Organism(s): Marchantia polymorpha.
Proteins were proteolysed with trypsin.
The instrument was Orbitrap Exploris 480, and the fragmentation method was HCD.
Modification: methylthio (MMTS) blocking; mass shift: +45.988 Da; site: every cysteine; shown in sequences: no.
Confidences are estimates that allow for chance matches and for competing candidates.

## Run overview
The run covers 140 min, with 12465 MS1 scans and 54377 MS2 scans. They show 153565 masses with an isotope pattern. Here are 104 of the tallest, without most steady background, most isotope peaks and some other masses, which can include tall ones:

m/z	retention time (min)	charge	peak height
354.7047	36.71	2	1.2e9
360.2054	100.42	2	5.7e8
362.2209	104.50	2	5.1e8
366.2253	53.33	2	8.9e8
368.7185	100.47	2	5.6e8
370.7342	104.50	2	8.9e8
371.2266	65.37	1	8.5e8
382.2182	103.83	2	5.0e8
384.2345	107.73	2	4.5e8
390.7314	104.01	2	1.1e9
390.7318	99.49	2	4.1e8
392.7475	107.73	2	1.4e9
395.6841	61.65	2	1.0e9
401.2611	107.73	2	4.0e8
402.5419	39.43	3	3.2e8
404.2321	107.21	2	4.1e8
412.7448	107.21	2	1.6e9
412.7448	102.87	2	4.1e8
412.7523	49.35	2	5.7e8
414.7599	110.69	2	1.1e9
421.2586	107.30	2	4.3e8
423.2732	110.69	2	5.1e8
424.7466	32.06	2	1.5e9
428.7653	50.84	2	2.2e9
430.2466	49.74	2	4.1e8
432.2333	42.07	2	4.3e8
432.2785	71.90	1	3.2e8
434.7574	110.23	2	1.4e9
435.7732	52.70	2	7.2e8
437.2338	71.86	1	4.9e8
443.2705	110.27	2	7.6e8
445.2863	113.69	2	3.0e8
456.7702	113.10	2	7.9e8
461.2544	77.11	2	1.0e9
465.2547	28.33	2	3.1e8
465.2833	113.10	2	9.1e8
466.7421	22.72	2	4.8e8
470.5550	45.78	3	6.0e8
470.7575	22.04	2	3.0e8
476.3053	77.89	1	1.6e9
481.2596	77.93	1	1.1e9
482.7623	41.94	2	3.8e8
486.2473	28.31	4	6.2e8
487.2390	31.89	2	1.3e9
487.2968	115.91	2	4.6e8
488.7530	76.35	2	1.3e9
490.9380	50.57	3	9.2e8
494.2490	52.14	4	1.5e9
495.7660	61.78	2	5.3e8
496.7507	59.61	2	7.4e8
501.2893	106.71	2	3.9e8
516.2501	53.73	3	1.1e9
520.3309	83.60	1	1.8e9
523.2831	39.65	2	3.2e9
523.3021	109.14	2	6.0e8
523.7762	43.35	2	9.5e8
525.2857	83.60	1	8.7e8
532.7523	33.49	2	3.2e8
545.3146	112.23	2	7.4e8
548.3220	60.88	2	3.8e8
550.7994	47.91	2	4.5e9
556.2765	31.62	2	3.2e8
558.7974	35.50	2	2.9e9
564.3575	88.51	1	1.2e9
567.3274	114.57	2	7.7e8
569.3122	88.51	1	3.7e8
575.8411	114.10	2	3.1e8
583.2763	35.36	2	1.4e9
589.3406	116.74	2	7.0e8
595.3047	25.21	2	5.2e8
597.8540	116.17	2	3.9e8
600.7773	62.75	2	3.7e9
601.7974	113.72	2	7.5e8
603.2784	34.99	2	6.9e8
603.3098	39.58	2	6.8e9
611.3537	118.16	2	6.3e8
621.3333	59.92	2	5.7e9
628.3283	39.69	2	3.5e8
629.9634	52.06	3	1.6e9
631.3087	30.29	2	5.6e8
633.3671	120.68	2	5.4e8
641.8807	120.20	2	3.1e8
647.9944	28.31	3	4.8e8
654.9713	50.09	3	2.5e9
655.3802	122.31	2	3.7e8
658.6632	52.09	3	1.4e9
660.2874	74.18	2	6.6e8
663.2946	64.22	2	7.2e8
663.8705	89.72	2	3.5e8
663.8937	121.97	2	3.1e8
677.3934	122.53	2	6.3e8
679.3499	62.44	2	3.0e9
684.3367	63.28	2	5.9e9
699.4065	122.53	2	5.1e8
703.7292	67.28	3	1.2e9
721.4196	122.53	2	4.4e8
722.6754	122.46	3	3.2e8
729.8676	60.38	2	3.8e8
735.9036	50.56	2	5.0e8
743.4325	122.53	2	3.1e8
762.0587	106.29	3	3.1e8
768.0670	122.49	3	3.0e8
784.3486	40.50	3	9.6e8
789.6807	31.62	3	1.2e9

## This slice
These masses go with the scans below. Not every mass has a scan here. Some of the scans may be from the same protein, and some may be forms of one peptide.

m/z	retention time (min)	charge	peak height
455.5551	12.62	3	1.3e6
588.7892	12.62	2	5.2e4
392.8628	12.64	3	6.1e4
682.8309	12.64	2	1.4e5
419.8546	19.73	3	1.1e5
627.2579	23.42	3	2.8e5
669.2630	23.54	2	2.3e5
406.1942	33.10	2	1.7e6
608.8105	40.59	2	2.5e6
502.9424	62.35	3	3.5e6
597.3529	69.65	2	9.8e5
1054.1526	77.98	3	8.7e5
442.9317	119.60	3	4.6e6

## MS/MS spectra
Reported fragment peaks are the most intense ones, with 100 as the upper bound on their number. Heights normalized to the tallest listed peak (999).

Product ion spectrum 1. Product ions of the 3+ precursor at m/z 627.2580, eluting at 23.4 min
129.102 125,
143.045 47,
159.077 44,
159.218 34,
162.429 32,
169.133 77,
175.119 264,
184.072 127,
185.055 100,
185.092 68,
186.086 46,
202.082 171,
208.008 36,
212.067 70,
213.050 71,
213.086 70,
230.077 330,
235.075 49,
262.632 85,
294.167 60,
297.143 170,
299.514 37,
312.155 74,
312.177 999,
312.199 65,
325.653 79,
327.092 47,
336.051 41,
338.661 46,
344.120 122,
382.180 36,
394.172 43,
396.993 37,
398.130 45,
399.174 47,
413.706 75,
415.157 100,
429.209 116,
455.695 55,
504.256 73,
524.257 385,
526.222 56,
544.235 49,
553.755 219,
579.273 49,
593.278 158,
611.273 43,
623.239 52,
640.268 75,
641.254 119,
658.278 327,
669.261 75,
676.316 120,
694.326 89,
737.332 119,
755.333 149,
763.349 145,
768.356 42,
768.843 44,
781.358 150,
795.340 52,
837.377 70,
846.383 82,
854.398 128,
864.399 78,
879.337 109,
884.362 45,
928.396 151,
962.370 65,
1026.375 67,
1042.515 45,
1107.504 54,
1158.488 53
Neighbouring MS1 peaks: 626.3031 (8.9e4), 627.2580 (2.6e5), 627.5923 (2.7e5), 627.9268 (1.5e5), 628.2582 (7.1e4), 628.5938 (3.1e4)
Proposed sequence: NDNAKDPVM[Oxidation]STS[Phospho]PDHR [confident, 99%]
Explained peaks: 312.177 y2 | 524.257 y4 | 230.077 b2 | 658.278 b6 | 175.119 y1 | 202.082 a2 | 297.143 y5-H3PO4^2 | 593.278 y5-H3PO4 | 928.396 y8-H3PO4 | 781.358 y7-H3PO4 | 755.333 b7 | 854.398 b8 | 344.120 b3 | 641.254 b6-NH3 | 429.209 int DNAK | 879.337 y7 | 415.157 b4 | 694.326 y6-H3PO4 | 262.632 y4^2 | 669.261 y11^2 | 640.268 b6-H2O | 312.155 int DPV | 213.050 b2-NH3 | 837.377 b8-NH3 | 213.086 int DP | 212.067 b2-H2O | 185.092 int DP-CO | 1026.375 y8 | 962.370 y8-CH4SO | 294.167 y2-H2O | 526.222 b5-NH3 | 1158.488 y10-CH4SO | 235.075 int M[Oxidation]S | 327.092 b3-NH3 | 186.086 int NA | 398.130 b4-NH3

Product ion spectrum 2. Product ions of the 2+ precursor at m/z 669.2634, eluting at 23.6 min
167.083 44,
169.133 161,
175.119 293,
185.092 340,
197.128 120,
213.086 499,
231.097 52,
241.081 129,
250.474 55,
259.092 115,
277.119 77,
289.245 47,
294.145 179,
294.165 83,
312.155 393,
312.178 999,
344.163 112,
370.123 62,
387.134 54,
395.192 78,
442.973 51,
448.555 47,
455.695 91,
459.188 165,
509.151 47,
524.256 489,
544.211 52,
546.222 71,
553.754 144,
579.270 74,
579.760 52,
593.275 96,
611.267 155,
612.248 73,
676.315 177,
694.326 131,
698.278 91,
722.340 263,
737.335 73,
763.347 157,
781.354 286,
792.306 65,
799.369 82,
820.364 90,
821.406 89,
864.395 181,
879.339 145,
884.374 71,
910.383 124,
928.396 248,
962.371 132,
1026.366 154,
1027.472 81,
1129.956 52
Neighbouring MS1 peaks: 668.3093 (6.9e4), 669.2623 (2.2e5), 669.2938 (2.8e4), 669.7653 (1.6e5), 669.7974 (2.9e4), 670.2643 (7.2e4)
Relative to scan 1, this peptide measures about 542.24 Da lighter. Shared peaks include that scan's y1, y2, y4 and y7. Moved by the same mass: that scan's b7 to 213.086 (b2 here), b8 to 312.155 (b3 here).
Proposed sequence: DPVM[Oxidation]STS[Phospho]PDHR [confident, 99%]
Explained peaks: 312.178 y2 | 213.086 b2 | 524.256 y4 | 312.155 b3 | 185.092 a2 | 175.119 y1 | 781.354 y7-H3PO4 | 928.396 y8-H3PO4 | 294.145 b3-H2O | 459.188 b4 | 169.133 int PV-CO | 879.339 y7 | 962.371 y8-CH4SO | 694.326 y6-H3PO4 | 197.128 int PV | 344.163 int PVM[Oxidation] | 593.275 y5-H3PO4 | 294.165 y2-H2O | 1027.472 y9-H3PO4 | 395.192 b4-CH4SO | 546.222 b5 | 792.306 y6

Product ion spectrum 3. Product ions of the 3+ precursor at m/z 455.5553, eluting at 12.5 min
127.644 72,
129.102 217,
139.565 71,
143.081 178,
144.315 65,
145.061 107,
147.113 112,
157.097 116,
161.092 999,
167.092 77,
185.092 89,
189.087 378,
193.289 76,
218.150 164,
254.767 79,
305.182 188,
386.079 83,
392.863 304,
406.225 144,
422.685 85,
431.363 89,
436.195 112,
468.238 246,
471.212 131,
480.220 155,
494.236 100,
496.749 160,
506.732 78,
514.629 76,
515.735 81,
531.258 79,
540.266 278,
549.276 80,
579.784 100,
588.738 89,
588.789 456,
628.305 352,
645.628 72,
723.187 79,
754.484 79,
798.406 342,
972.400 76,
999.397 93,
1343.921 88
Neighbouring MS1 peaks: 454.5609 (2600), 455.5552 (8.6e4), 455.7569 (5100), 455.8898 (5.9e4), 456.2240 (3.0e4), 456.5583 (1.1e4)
Proposed sequence: TSPSGHGIGEHSAK [confident, 99%]
Explained peaks: 161.092 a2 | 588.789 y12^2 | 189.087 b2 | 628.305 y6 | 798.406 y8 | 392.863 y12^3 | 540.266 y11^2 | 468.238 y9^2 | 129.102 y1-H2O | 305.182 y3 | 218.150 y2 | 496.749 y10^2 | 157.097 int SP-CO | 147.113 y1 | 436.195 int PSGHG | 145.061 int SG | 579.784 y12-H2O^2 | 185.092 int SP | 549.276 int PSGHGI | 531.258 y11-H2O^2

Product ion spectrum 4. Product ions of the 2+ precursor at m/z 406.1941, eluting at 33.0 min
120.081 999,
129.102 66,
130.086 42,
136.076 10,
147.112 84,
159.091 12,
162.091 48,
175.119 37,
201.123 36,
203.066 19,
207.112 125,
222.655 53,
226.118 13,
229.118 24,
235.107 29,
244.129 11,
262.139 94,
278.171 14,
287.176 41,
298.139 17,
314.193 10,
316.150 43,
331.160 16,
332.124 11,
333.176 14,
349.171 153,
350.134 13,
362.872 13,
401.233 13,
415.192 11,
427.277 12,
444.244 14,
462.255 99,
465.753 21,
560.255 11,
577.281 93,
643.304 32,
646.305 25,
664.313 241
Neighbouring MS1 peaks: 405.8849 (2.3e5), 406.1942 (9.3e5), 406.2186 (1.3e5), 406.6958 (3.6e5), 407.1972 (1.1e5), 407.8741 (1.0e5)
Proposed sequence: FSDLSDK [confident, 99%]
Explained peaks: 120.081 imm. F | 664.313 y6 | 349.171 y3 | 207.112 a2 | 462.255 y4 | 262.139 y2 | 577.281 y5 | 147.112 y1 | 129.102 y1-H2O | 316.150 int SDL | 130.086 y1-NH3 | 201.123 int LS | 235.107 b2 | 646.305 y6-H2O | 229.118 int DL | 203.066 int SD | 298.139 int SDL-H2O | 331.160 y3-H2O | 444.244 y4-H2O | 350.134 b3 | 332.124 b3-H2O | 244.129 y2-H2O | 560.255 y5-NH3

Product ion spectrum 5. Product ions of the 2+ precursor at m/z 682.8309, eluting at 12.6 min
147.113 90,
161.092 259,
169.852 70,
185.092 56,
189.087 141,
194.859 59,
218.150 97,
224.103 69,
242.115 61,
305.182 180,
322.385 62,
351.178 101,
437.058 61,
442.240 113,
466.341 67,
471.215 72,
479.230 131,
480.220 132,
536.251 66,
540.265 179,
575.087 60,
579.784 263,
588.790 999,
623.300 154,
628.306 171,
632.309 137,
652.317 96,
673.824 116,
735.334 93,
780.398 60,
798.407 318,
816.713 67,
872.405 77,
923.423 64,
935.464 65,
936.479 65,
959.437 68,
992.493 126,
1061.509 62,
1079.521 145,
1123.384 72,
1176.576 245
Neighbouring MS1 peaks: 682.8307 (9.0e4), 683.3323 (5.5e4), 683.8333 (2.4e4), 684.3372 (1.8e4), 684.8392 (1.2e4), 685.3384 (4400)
Same neutral mass as scan 3, at another charge and at about the same time. Shared peaks include scan 3's b2, y1, y2, y3, y6, y8, y11^2 and y12^2.
Proposed sequence: TSPSGHGIGEHSAK [confident, 99%]
Explained peaks: 588.790 y12^2 | 798.407 y8 | 579.784 y12-H2O^2 | 161.092 a2 | 1176.576 y12 | 305.182 y3 | 540.265 y11^2 | 628.306 y6 | 623.300 y13-H2O^2 | 1079.521 y11 | 189.087 b2 | 632.309 y13^2 | 992.493 y10 | 673.824 prec-H2O^2 | 442.240 y4 | 218.150 y2 | 147.113 y1 | 224.103 int PSG-H2O | 935.464 y9 | 923.423 b10 | 1061.509 y11-H2O | 242.115 int PSG | 780.398 y8-H2O | 185.092 int SP

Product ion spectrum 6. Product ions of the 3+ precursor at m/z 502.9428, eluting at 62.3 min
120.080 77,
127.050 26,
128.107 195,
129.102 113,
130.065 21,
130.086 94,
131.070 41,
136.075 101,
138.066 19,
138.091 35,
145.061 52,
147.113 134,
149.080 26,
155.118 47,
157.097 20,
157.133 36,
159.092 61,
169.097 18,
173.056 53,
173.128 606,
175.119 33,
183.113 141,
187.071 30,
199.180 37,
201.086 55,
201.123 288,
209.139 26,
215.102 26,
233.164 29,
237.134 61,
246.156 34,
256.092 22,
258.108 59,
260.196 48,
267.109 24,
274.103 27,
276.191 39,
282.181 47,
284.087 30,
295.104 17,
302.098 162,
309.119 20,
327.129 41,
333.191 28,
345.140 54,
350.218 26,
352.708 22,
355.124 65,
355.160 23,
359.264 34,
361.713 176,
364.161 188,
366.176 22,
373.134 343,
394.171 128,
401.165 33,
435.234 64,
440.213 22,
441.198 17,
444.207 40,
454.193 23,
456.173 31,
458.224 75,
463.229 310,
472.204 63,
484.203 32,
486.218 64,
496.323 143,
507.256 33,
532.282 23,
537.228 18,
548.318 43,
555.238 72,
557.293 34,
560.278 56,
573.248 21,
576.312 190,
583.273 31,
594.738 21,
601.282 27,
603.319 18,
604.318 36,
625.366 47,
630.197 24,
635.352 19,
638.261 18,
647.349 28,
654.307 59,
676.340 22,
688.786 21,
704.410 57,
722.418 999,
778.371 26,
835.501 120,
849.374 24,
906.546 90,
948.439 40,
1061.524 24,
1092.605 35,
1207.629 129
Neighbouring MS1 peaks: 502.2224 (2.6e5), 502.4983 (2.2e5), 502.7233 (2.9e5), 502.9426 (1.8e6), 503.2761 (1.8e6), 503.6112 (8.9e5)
Proposed sequence: VTVN[Deamidated]GEAIPEHVIK [confident, 99%]
Explained peaks: 722.418 y6 | 173.128 a2 | 373.134 int N[Deamidated]GEA | 463.229 int PEHV | 201.123 b2 | 576.312 int PEHVI | 364.161 int PEH | 361.713 y6^2 | 302.098 int N[Deamidated]GE | 496.323 y4 | 183.113 b2-H2O | 147.113 y1 | 1207.629 y11 | 835.501 y7 | 129.102 y1-H2O | 130.086 y1-NH3 | 906.546 y8 | 237.134 int HV | 258.108 int GEA | 654.307 b7-H2O | 704.410 y6-H2O | 201.086 int EA | 173.056 int N[Deamidated]G | 145.061 int N[Deamidated]G-CO | 260.196 y2 | 625.366 y5 | 282.181 b3-H2O | 604.318 y11^2 | 1092.605 y10 | 359.264 y3 | 401.165 int VN[Deamidated]GE | 583.273 b6-H2O | 187.071 int GE | 284.087 int N[Deamidated]GE-H2O | 601.282 b6 | 209.139 int HV-CO | 350.218 int HVI | 215.102 int VN[Deamidated] | 267.109 int EH | 352.708 y6-H2O^2 | 366.176 int EHV

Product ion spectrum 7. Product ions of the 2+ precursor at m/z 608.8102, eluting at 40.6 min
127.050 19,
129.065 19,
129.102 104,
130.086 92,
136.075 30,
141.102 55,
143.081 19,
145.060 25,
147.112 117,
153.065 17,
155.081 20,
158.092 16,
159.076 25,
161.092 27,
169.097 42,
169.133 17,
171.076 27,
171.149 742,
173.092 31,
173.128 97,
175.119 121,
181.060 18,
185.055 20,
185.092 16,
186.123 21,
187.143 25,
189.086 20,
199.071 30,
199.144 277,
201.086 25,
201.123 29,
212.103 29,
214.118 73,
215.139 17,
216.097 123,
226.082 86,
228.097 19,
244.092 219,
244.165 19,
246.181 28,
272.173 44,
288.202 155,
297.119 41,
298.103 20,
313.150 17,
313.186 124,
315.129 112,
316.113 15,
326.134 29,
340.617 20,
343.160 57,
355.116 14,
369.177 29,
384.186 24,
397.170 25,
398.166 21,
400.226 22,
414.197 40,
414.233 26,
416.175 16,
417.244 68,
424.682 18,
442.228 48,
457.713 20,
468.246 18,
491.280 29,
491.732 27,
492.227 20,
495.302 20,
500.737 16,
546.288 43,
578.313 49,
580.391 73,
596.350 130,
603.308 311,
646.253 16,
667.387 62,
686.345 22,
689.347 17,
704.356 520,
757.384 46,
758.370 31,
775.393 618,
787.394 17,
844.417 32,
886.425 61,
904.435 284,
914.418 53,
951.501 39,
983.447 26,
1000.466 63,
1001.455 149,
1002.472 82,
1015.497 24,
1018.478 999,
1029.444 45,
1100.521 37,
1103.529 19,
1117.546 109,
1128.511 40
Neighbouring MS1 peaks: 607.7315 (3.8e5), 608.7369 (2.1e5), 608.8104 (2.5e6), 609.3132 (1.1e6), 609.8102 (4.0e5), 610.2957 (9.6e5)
Proposed sequence: VVNEATGEELR [confident, 99%]
Explained peaks: 1018.478 y9 | 171.149 a2 | 775.393 y7 | 704.356 y6 | 603.308 y5 | 904.435 y8 | 199.144 b2 | 244.092 int NE | 288.202 y2 | 1001.455 y9-NH3 | 313.186 b3 | 216.097 int NE-CO | 175.119 y1 | 315.129 int NEA | 1117.546 y10 | 226.082 int NE-H2O | 214.118 int VN | 417.244 y3 | 1000.466 y9-H2O | 886.425 y8-H2O | 343.160 int VNE | 442.228 b4 | 757.384 y7-H2O | 546.288 y4 | 297.119 int NEA-H2O | 414.197 int VNEA | 1100.521 y10-NH3 | 758.370 y7-NH3 | 173.092 int AT | 414.233 a4 | 159.076 int TG | 201.086 int EA | 686.345 y6-H2O | 186.123 int VN-CO | 155.081 int AT-H2O | 298.103 int GEE-H2O | 500.737 y9-H2O^2 | 416.175 int NEAT | 158.092 y1-NH3 | 316.113 int GEE

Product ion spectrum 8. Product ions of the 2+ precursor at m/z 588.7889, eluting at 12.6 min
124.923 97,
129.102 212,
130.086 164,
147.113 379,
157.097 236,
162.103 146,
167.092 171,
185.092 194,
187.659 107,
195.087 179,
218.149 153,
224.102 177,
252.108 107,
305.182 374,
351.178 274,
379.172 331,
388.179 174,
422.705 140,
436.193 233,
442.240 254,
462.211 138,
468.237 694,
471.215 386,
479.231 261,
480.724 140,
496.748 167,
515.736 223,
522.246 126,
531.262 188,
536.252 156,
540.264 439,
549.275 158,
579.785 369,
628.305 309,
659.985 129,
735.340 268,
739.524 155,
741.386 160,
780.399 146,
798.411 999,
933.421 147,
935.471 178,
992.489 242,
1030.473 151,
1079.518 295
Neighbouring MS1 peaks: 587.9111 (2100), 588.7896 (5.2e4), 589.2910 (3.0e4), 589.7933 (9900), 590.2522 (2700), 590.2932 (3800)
Compared with scan 3, the neutral mass is about 188.08 Da lighter. The two peak together, so the shorter may have broken off the longer in the ion source. Shared peaks include that scan's y1, y2, y3, y6, y8, y9^2, y10^2 and y11^2.
Proposed sequence: PSGHGIGEHSAK [confident, 99%]
Explained peaks: 798.411 y8 | 468.237 y9^2 | 540.264 y11^2 | 471.215 b10-H2O^2 | 147.113 y1 | 305.182 y3 | 579.785 prec-H2O^2 | 379.172 b4 | 628.305 y6 | 1079.518 y11 | 351.178 a4 | 735.340 b8 | 442.240 y4 | 992.489 y10 | 157.097 a2 | 436.193 b5 | 515.736 b11^2 | 129.102 y1-H2O | 185.092 b2 | 531.262 b6-H2O | 195.087 int GH | 935.471 y9 | 224.102 b3-H2O | 167.092 int GH-CO | 496.748 y10^2 | 130.086 y1-NH3 | 741.386 y7 | 549.275 b6 | 218.149 y2 | 1030.473 b11 | 780.399 y8-H2O | 252.108 int GHG

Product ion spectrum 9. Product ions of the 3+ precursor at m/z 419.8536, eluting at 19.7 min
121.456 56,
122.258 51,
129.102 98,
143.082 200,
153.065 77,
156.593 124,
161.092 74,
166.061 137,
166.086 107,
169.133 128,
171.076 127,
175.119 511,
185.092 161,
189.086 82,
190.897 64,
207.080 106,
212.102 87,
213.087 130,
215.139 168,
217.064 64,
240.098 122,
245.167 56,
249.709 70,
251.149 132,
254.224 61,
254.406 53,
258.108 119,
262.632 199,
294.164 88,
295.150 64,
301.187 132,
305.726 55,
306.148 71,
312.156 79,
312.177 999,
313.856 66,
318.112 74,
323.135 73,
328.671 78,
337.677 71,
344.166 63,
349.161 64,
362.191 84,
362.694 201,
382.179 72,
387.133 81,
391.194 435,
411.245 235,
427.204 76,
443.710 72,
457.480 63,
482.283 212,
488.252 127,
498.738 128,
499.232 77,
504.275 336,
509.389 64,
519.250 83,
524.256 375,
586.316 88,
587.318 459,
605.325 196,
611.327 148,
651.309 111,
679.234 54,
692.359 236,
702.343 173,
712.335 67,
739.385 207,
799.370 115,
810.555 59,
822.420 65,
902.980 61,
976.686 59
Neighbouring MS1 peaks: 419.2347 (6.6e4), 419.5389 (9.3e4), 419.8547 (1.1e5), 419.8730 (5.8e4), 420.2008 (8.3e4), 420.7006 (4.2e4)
Relative to scan 2, this peptide measures about 79.97 Da lighter. Shared peaks include that scan's b2, b3, y1, y2 and y4. Shifted by that mass: scan 2's y6 to 712.335, y7 to 799.370.
Proposed sequence: DPVM[Oxidation]STSPDHR [confident, 99%]
Explained peaks: 312.177 y2 | 175.119 y1 | 524.256 y4 | 262.632 y4^2 | 185.092 a2 | 213.087 b2 | 156.593 y2^2 | 799.370 y7 | 294.164 y2-H2O | 312.156 b3 | 427.204 y3 | 306.148 y5^2 | 712.335 y6 | 295.150 y2-NH3 | 349.161 y9^3 | 344.166 int PVM[Oxidation]

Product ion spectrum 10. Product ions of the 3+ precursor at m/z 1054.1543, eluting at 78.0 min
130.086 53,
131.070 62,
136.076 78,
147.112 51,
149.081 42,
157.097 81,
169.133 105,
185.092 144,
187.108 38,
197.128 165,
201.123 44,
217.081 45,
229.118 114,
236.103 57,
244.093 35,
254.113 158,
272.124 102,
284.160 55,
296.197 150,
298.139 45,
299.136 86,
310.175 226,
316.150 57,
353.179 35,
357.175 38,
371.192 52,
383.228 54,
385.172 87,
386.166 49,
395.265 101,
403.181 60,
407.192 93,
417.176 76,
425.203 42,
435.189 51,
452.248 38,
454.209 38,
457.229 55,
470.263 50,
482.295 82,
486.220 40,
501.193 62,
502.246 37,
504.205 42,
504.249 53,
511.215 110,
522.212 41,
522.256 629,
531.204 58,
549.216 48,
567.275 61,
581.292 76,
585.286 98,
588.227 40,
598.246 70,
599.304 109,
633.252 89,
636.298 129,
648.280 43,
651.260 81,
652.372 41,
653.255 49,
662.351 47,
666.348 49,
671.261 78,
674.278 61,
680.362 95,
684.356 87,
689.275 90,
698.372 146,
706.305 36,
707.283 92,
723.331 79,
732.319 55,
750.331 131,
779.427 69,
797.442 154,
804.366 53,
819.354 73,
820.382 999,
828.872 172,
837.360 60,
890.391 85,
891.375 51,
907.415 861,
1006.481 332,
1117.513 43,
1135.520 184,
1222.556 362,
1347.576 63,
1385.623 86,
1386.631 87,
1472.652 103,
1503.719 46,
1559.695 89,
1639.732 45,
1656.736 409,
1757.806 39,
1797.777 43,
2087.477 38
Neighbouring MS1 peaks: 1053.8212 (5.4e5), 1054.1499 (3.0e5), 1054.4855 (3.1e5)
Proposed sequence: IDSSPVVVSTSSDAGTPSSYSEVSPSNPDYK with an M+1 precursor [confident, 99%]
Explained peaks: 820.382 y7 | 907.415 y8 | 522.256 y4 | 1656.736 y15 | 1222.556 y11 | 1006.481 y9 | 310.175 y2 | 1135.520 y10 | 828.872 y15^2 | 197.128 int PV | 254.113 int SSP-H2O | 797.442 b8 | 296.197 int PVV | 698.372 b7 | 185.092 int SP | 636.298 y5 | 229.118 b2 | 511.215 int PSNPD | 599.304 b6 | 169.133 int PV-CO | 1472.652 y13 | 272.124 int SSP | 395.265 int PVVV | 680.362 b7-H2O | 407.192 y3-H2O | 1559.695 y14 | 385.172 b4-H2O | 1386.631 y12 13C | 1385.623 y12 | 299.136 int PSN | 890.391 y8-NH3 | 482.295 int PVVVS | 651.260 int PSSYSE | 157.097 int SP-CO | 723.331 y6 | 136.076 imm. Y | 581.292 b6-H2O | 779.427 b8-H2O | 674.278 int PSNPDY | 403.181 b4 | 316.150 b3 | 284.160 int SPV | 383.228 int SPVV | 130.086 y1-NH3 | 504.249 y4-H2O | 371.192 int SSPV | 435.189 int PSSY | 147.112 y1 | 386.166 int SPSN | 1503.719 b16 | 298.139 b3-H2O | 217.081 int SE | 201.123 a2 | 1797.777 y17-NH3 | 1117.513 y10-H2O | 425.203 y3 | 454.209 y8^2 | 187.108 int VS | 706.305 y6-NH3 | 244.093 int DAG

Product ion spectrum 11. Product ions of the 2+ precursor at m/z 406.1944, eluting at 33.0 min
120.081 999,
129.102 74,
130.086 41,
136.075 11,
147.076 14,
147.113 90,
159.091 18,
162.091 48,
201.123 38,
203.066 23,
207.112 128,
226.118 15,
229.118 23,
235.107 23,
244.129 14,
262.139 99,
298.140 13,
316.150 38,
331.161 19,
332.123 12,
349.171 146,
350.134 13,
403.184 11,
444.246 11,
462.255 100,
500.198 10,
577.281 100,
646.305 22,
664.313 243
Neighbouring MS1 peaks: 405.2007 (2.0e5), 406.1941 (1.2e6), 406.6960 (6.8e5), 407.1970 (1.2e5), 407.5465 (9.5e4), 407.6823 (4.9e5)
Same precursor as scan 4 and at about the same time. Shared peaks include scan 4's b2, b3, y1, y2, y3, y4, y5 and y6.
Proposed sequence: FSDLSDK [confident, 99%]
Explained peaks: 120.081 imm. F | 664.313 y6 | 349.171 y3 | 207.112 a2 | 462.255 y4 | 577.281 y5 | 262.139 y2 | 147.113 y1 | 129.102 y1-H2O | 130.086 y1-NH3 | 201.123 int LS | 316.150 int SDL | 229.118 int DL | 203.066 int SD | 235.107 b2 | 646.305 y6-H2O | 331.161 y3-H2O | 244.129 y2-H2O | 350.134 b3 | 298.140 int SDL-H2O | 332.123 b3-H2O | 403.184 int SDLS | 444.246 y4-H2O

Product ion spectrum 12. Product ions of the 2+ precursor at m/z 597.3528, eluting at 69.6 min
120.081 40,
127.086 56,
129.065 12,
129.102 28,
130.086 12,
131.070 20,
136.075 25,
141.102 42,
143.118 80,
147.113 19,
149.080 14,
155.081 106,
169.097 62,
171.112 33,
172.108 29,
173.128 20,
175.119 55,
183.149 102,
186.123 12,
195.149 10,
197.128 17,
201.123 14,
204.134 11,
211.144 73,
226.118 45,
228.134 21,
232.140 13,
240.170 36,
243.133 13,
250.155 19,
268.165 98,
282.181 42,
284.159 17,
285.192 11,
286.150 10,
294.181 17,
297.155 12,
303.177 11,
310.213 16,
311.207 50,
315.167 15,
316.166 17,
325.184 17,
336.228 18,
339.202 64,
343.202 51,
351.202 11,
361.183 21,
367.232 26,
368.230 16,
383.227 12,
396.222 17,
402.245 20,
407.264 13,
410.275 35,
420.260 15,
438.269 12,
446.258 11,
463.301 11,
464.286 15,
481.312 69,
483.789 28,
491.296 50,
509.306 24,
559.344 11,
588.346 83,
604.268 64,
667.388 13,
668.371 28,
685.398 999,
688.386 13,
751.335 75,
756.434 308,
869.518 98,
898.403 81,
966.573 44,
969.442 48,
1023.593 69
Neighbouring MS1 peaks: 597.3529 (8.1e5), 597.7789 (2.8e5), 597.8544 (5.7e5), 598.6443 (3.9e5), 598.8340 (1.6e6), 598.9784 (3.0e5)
Proposed sequence: GLGPLAPSVVQR [confident, 99%]
Explained peaks: 685.398 y6 | 756.434 y7 | 155.081 int GP | 183.149 int PL-CO | 268.165 int LGP | 869.518 y8 | 588.346 y5 | 143.118 a2 | 211.144 int PL | 1023.593 y10 | 481.312 a6 | 339.202 int GPLA | 169.097 int AP | 127.086 int GP-CO | 175.119 y1 | 343.202 y6^2 | 491.296 b6-H2O | 966.573 y9 | 141.102 int AP-CO | 282.181 int PLA | 410.275 a5 | 171.112 b2 | 668.371 y6-NH3 | 483.789 y9^2 | 509.306 b6 | 228.134 b3 | 402.245 y3 | 325.184 b4 | 284.159 int PSV | 420.260 b5-H2O | 667.388 y6-H2O | 383.227 int PSVV | 438.269 b5 | 303.177 y2 | 286.150 y2-NH3

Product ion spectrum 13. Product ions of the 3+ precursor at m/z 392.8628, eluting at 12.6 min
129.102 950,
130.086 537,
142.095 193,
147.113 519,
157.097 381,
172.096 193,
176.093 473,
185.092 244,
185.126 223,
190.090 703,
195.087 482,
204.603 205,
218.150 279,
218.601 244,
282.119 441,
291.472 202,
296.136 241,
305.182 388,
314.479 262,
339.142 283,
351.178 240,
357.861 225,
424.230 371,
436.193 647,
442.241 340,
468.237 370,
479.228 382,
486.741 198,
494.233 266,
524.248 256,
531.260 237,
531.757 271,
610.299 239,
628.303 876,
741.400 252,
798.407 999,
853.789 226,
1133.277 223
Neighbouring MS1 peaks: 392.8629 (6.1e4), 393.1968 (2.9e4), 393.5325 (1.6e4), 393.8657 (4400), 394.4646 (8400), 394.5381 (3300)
The same neutral mass as scan 8, in a different charge state and at about the same time. Shared peaks include that scan's b5, y1, y2, y3, y4, y6, y8 and y9^2.
Proposed sequence: PSGHGIGEHSAK [confident, 99%]
Explained peaks: 798.407 y8 | 129.102 y1-H2O | 628.303 y6 | 190.090 b4^2 | 436.193 b5 | 130.086 y1-NH3 | 147.113 y1 | 195.087 int GH | 282.119 int SGH | 305.182 y3 | 157.097 a2 | 424.230 y4-H2O | 468.237 y9^2 | 442.241 y4 | 339.142 int SGHG | 218.150 y2 | 218.601 b5^2 | 185.092 b2 | 296.136 int HSA | 610.299 y6-H2O

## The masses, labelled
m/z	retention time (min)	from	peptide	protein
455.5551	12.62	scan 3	TSPSGHGIGEHSAK	Zinc-ribbon domain-containing protein (A0AAF6AS88)
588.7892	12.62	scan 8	PSGHGIGEHSAK	Zinc-ribbon domain-containing protein (A0AAF6AS88)
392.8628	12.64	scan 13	PSGHGIGEHSAK	Zinc-ribbon domain-containing protein (A0AAF6AS88)
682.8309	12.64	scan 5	TSPSGHGIGEHSAK	Zinc-ribbon domain-containing protein (A0AAF6AS88)
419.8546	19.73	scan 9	DPVM[Oxidation]STSPDHR	CASP-like protein (A0AAF6AN83)
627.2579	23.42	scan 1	NDNAKDPVM[Oxidation]STS[Phospho]PDHR	CASP-like protein (A0AAF6AN83)
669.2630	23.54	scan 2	DPVM[Oxidation]STS[Phospho]PDHR	CASP-like protein (A0AAF6AN83)
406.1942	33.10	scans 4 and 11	FSDLSDK	Zinc-ribbon domain-containing protein (A0AAF6AS88)
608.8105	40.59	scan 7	VVNEATGEELR	Zinc-ribbon domain-containing protein (A0AAF6AS88)
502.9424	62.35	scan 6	VTVN[Deamidated]GEAIPEHVIK	Zinc-ribbon domain-containing protein (A0AAF6AS88)
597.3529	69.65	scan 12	GLGPLAPSVVQR	Zinc-ribbon domain-containing protein (A0AAF6AS88)
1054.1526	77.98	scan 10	IDSSPVVVSTSSDAGTPSSYSEVSPSNPDYK with an M+1 precursor	Zinc-ribbon domain-containing protein (A0AAF6AS88)
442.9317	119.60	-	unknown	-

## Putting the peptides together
- Scans 1, 2 and 9: 2 peptides of CASP-like protein (Mp_1g09310, A0AAF6AN83). These scans cover residues 18-33 of its 394 residues.
- Scans 3, 4, 5, 6, 7, 8, 10, 11, 12 and 13: 7 peptides of Zinc-ribbon domain-containing protein (Mp_1g20340, A0AAF6AS88). These scans cover residues 837-843, 873-903, 1009-1022, 1065-1078 and 1170-1192 of its 1201 residues.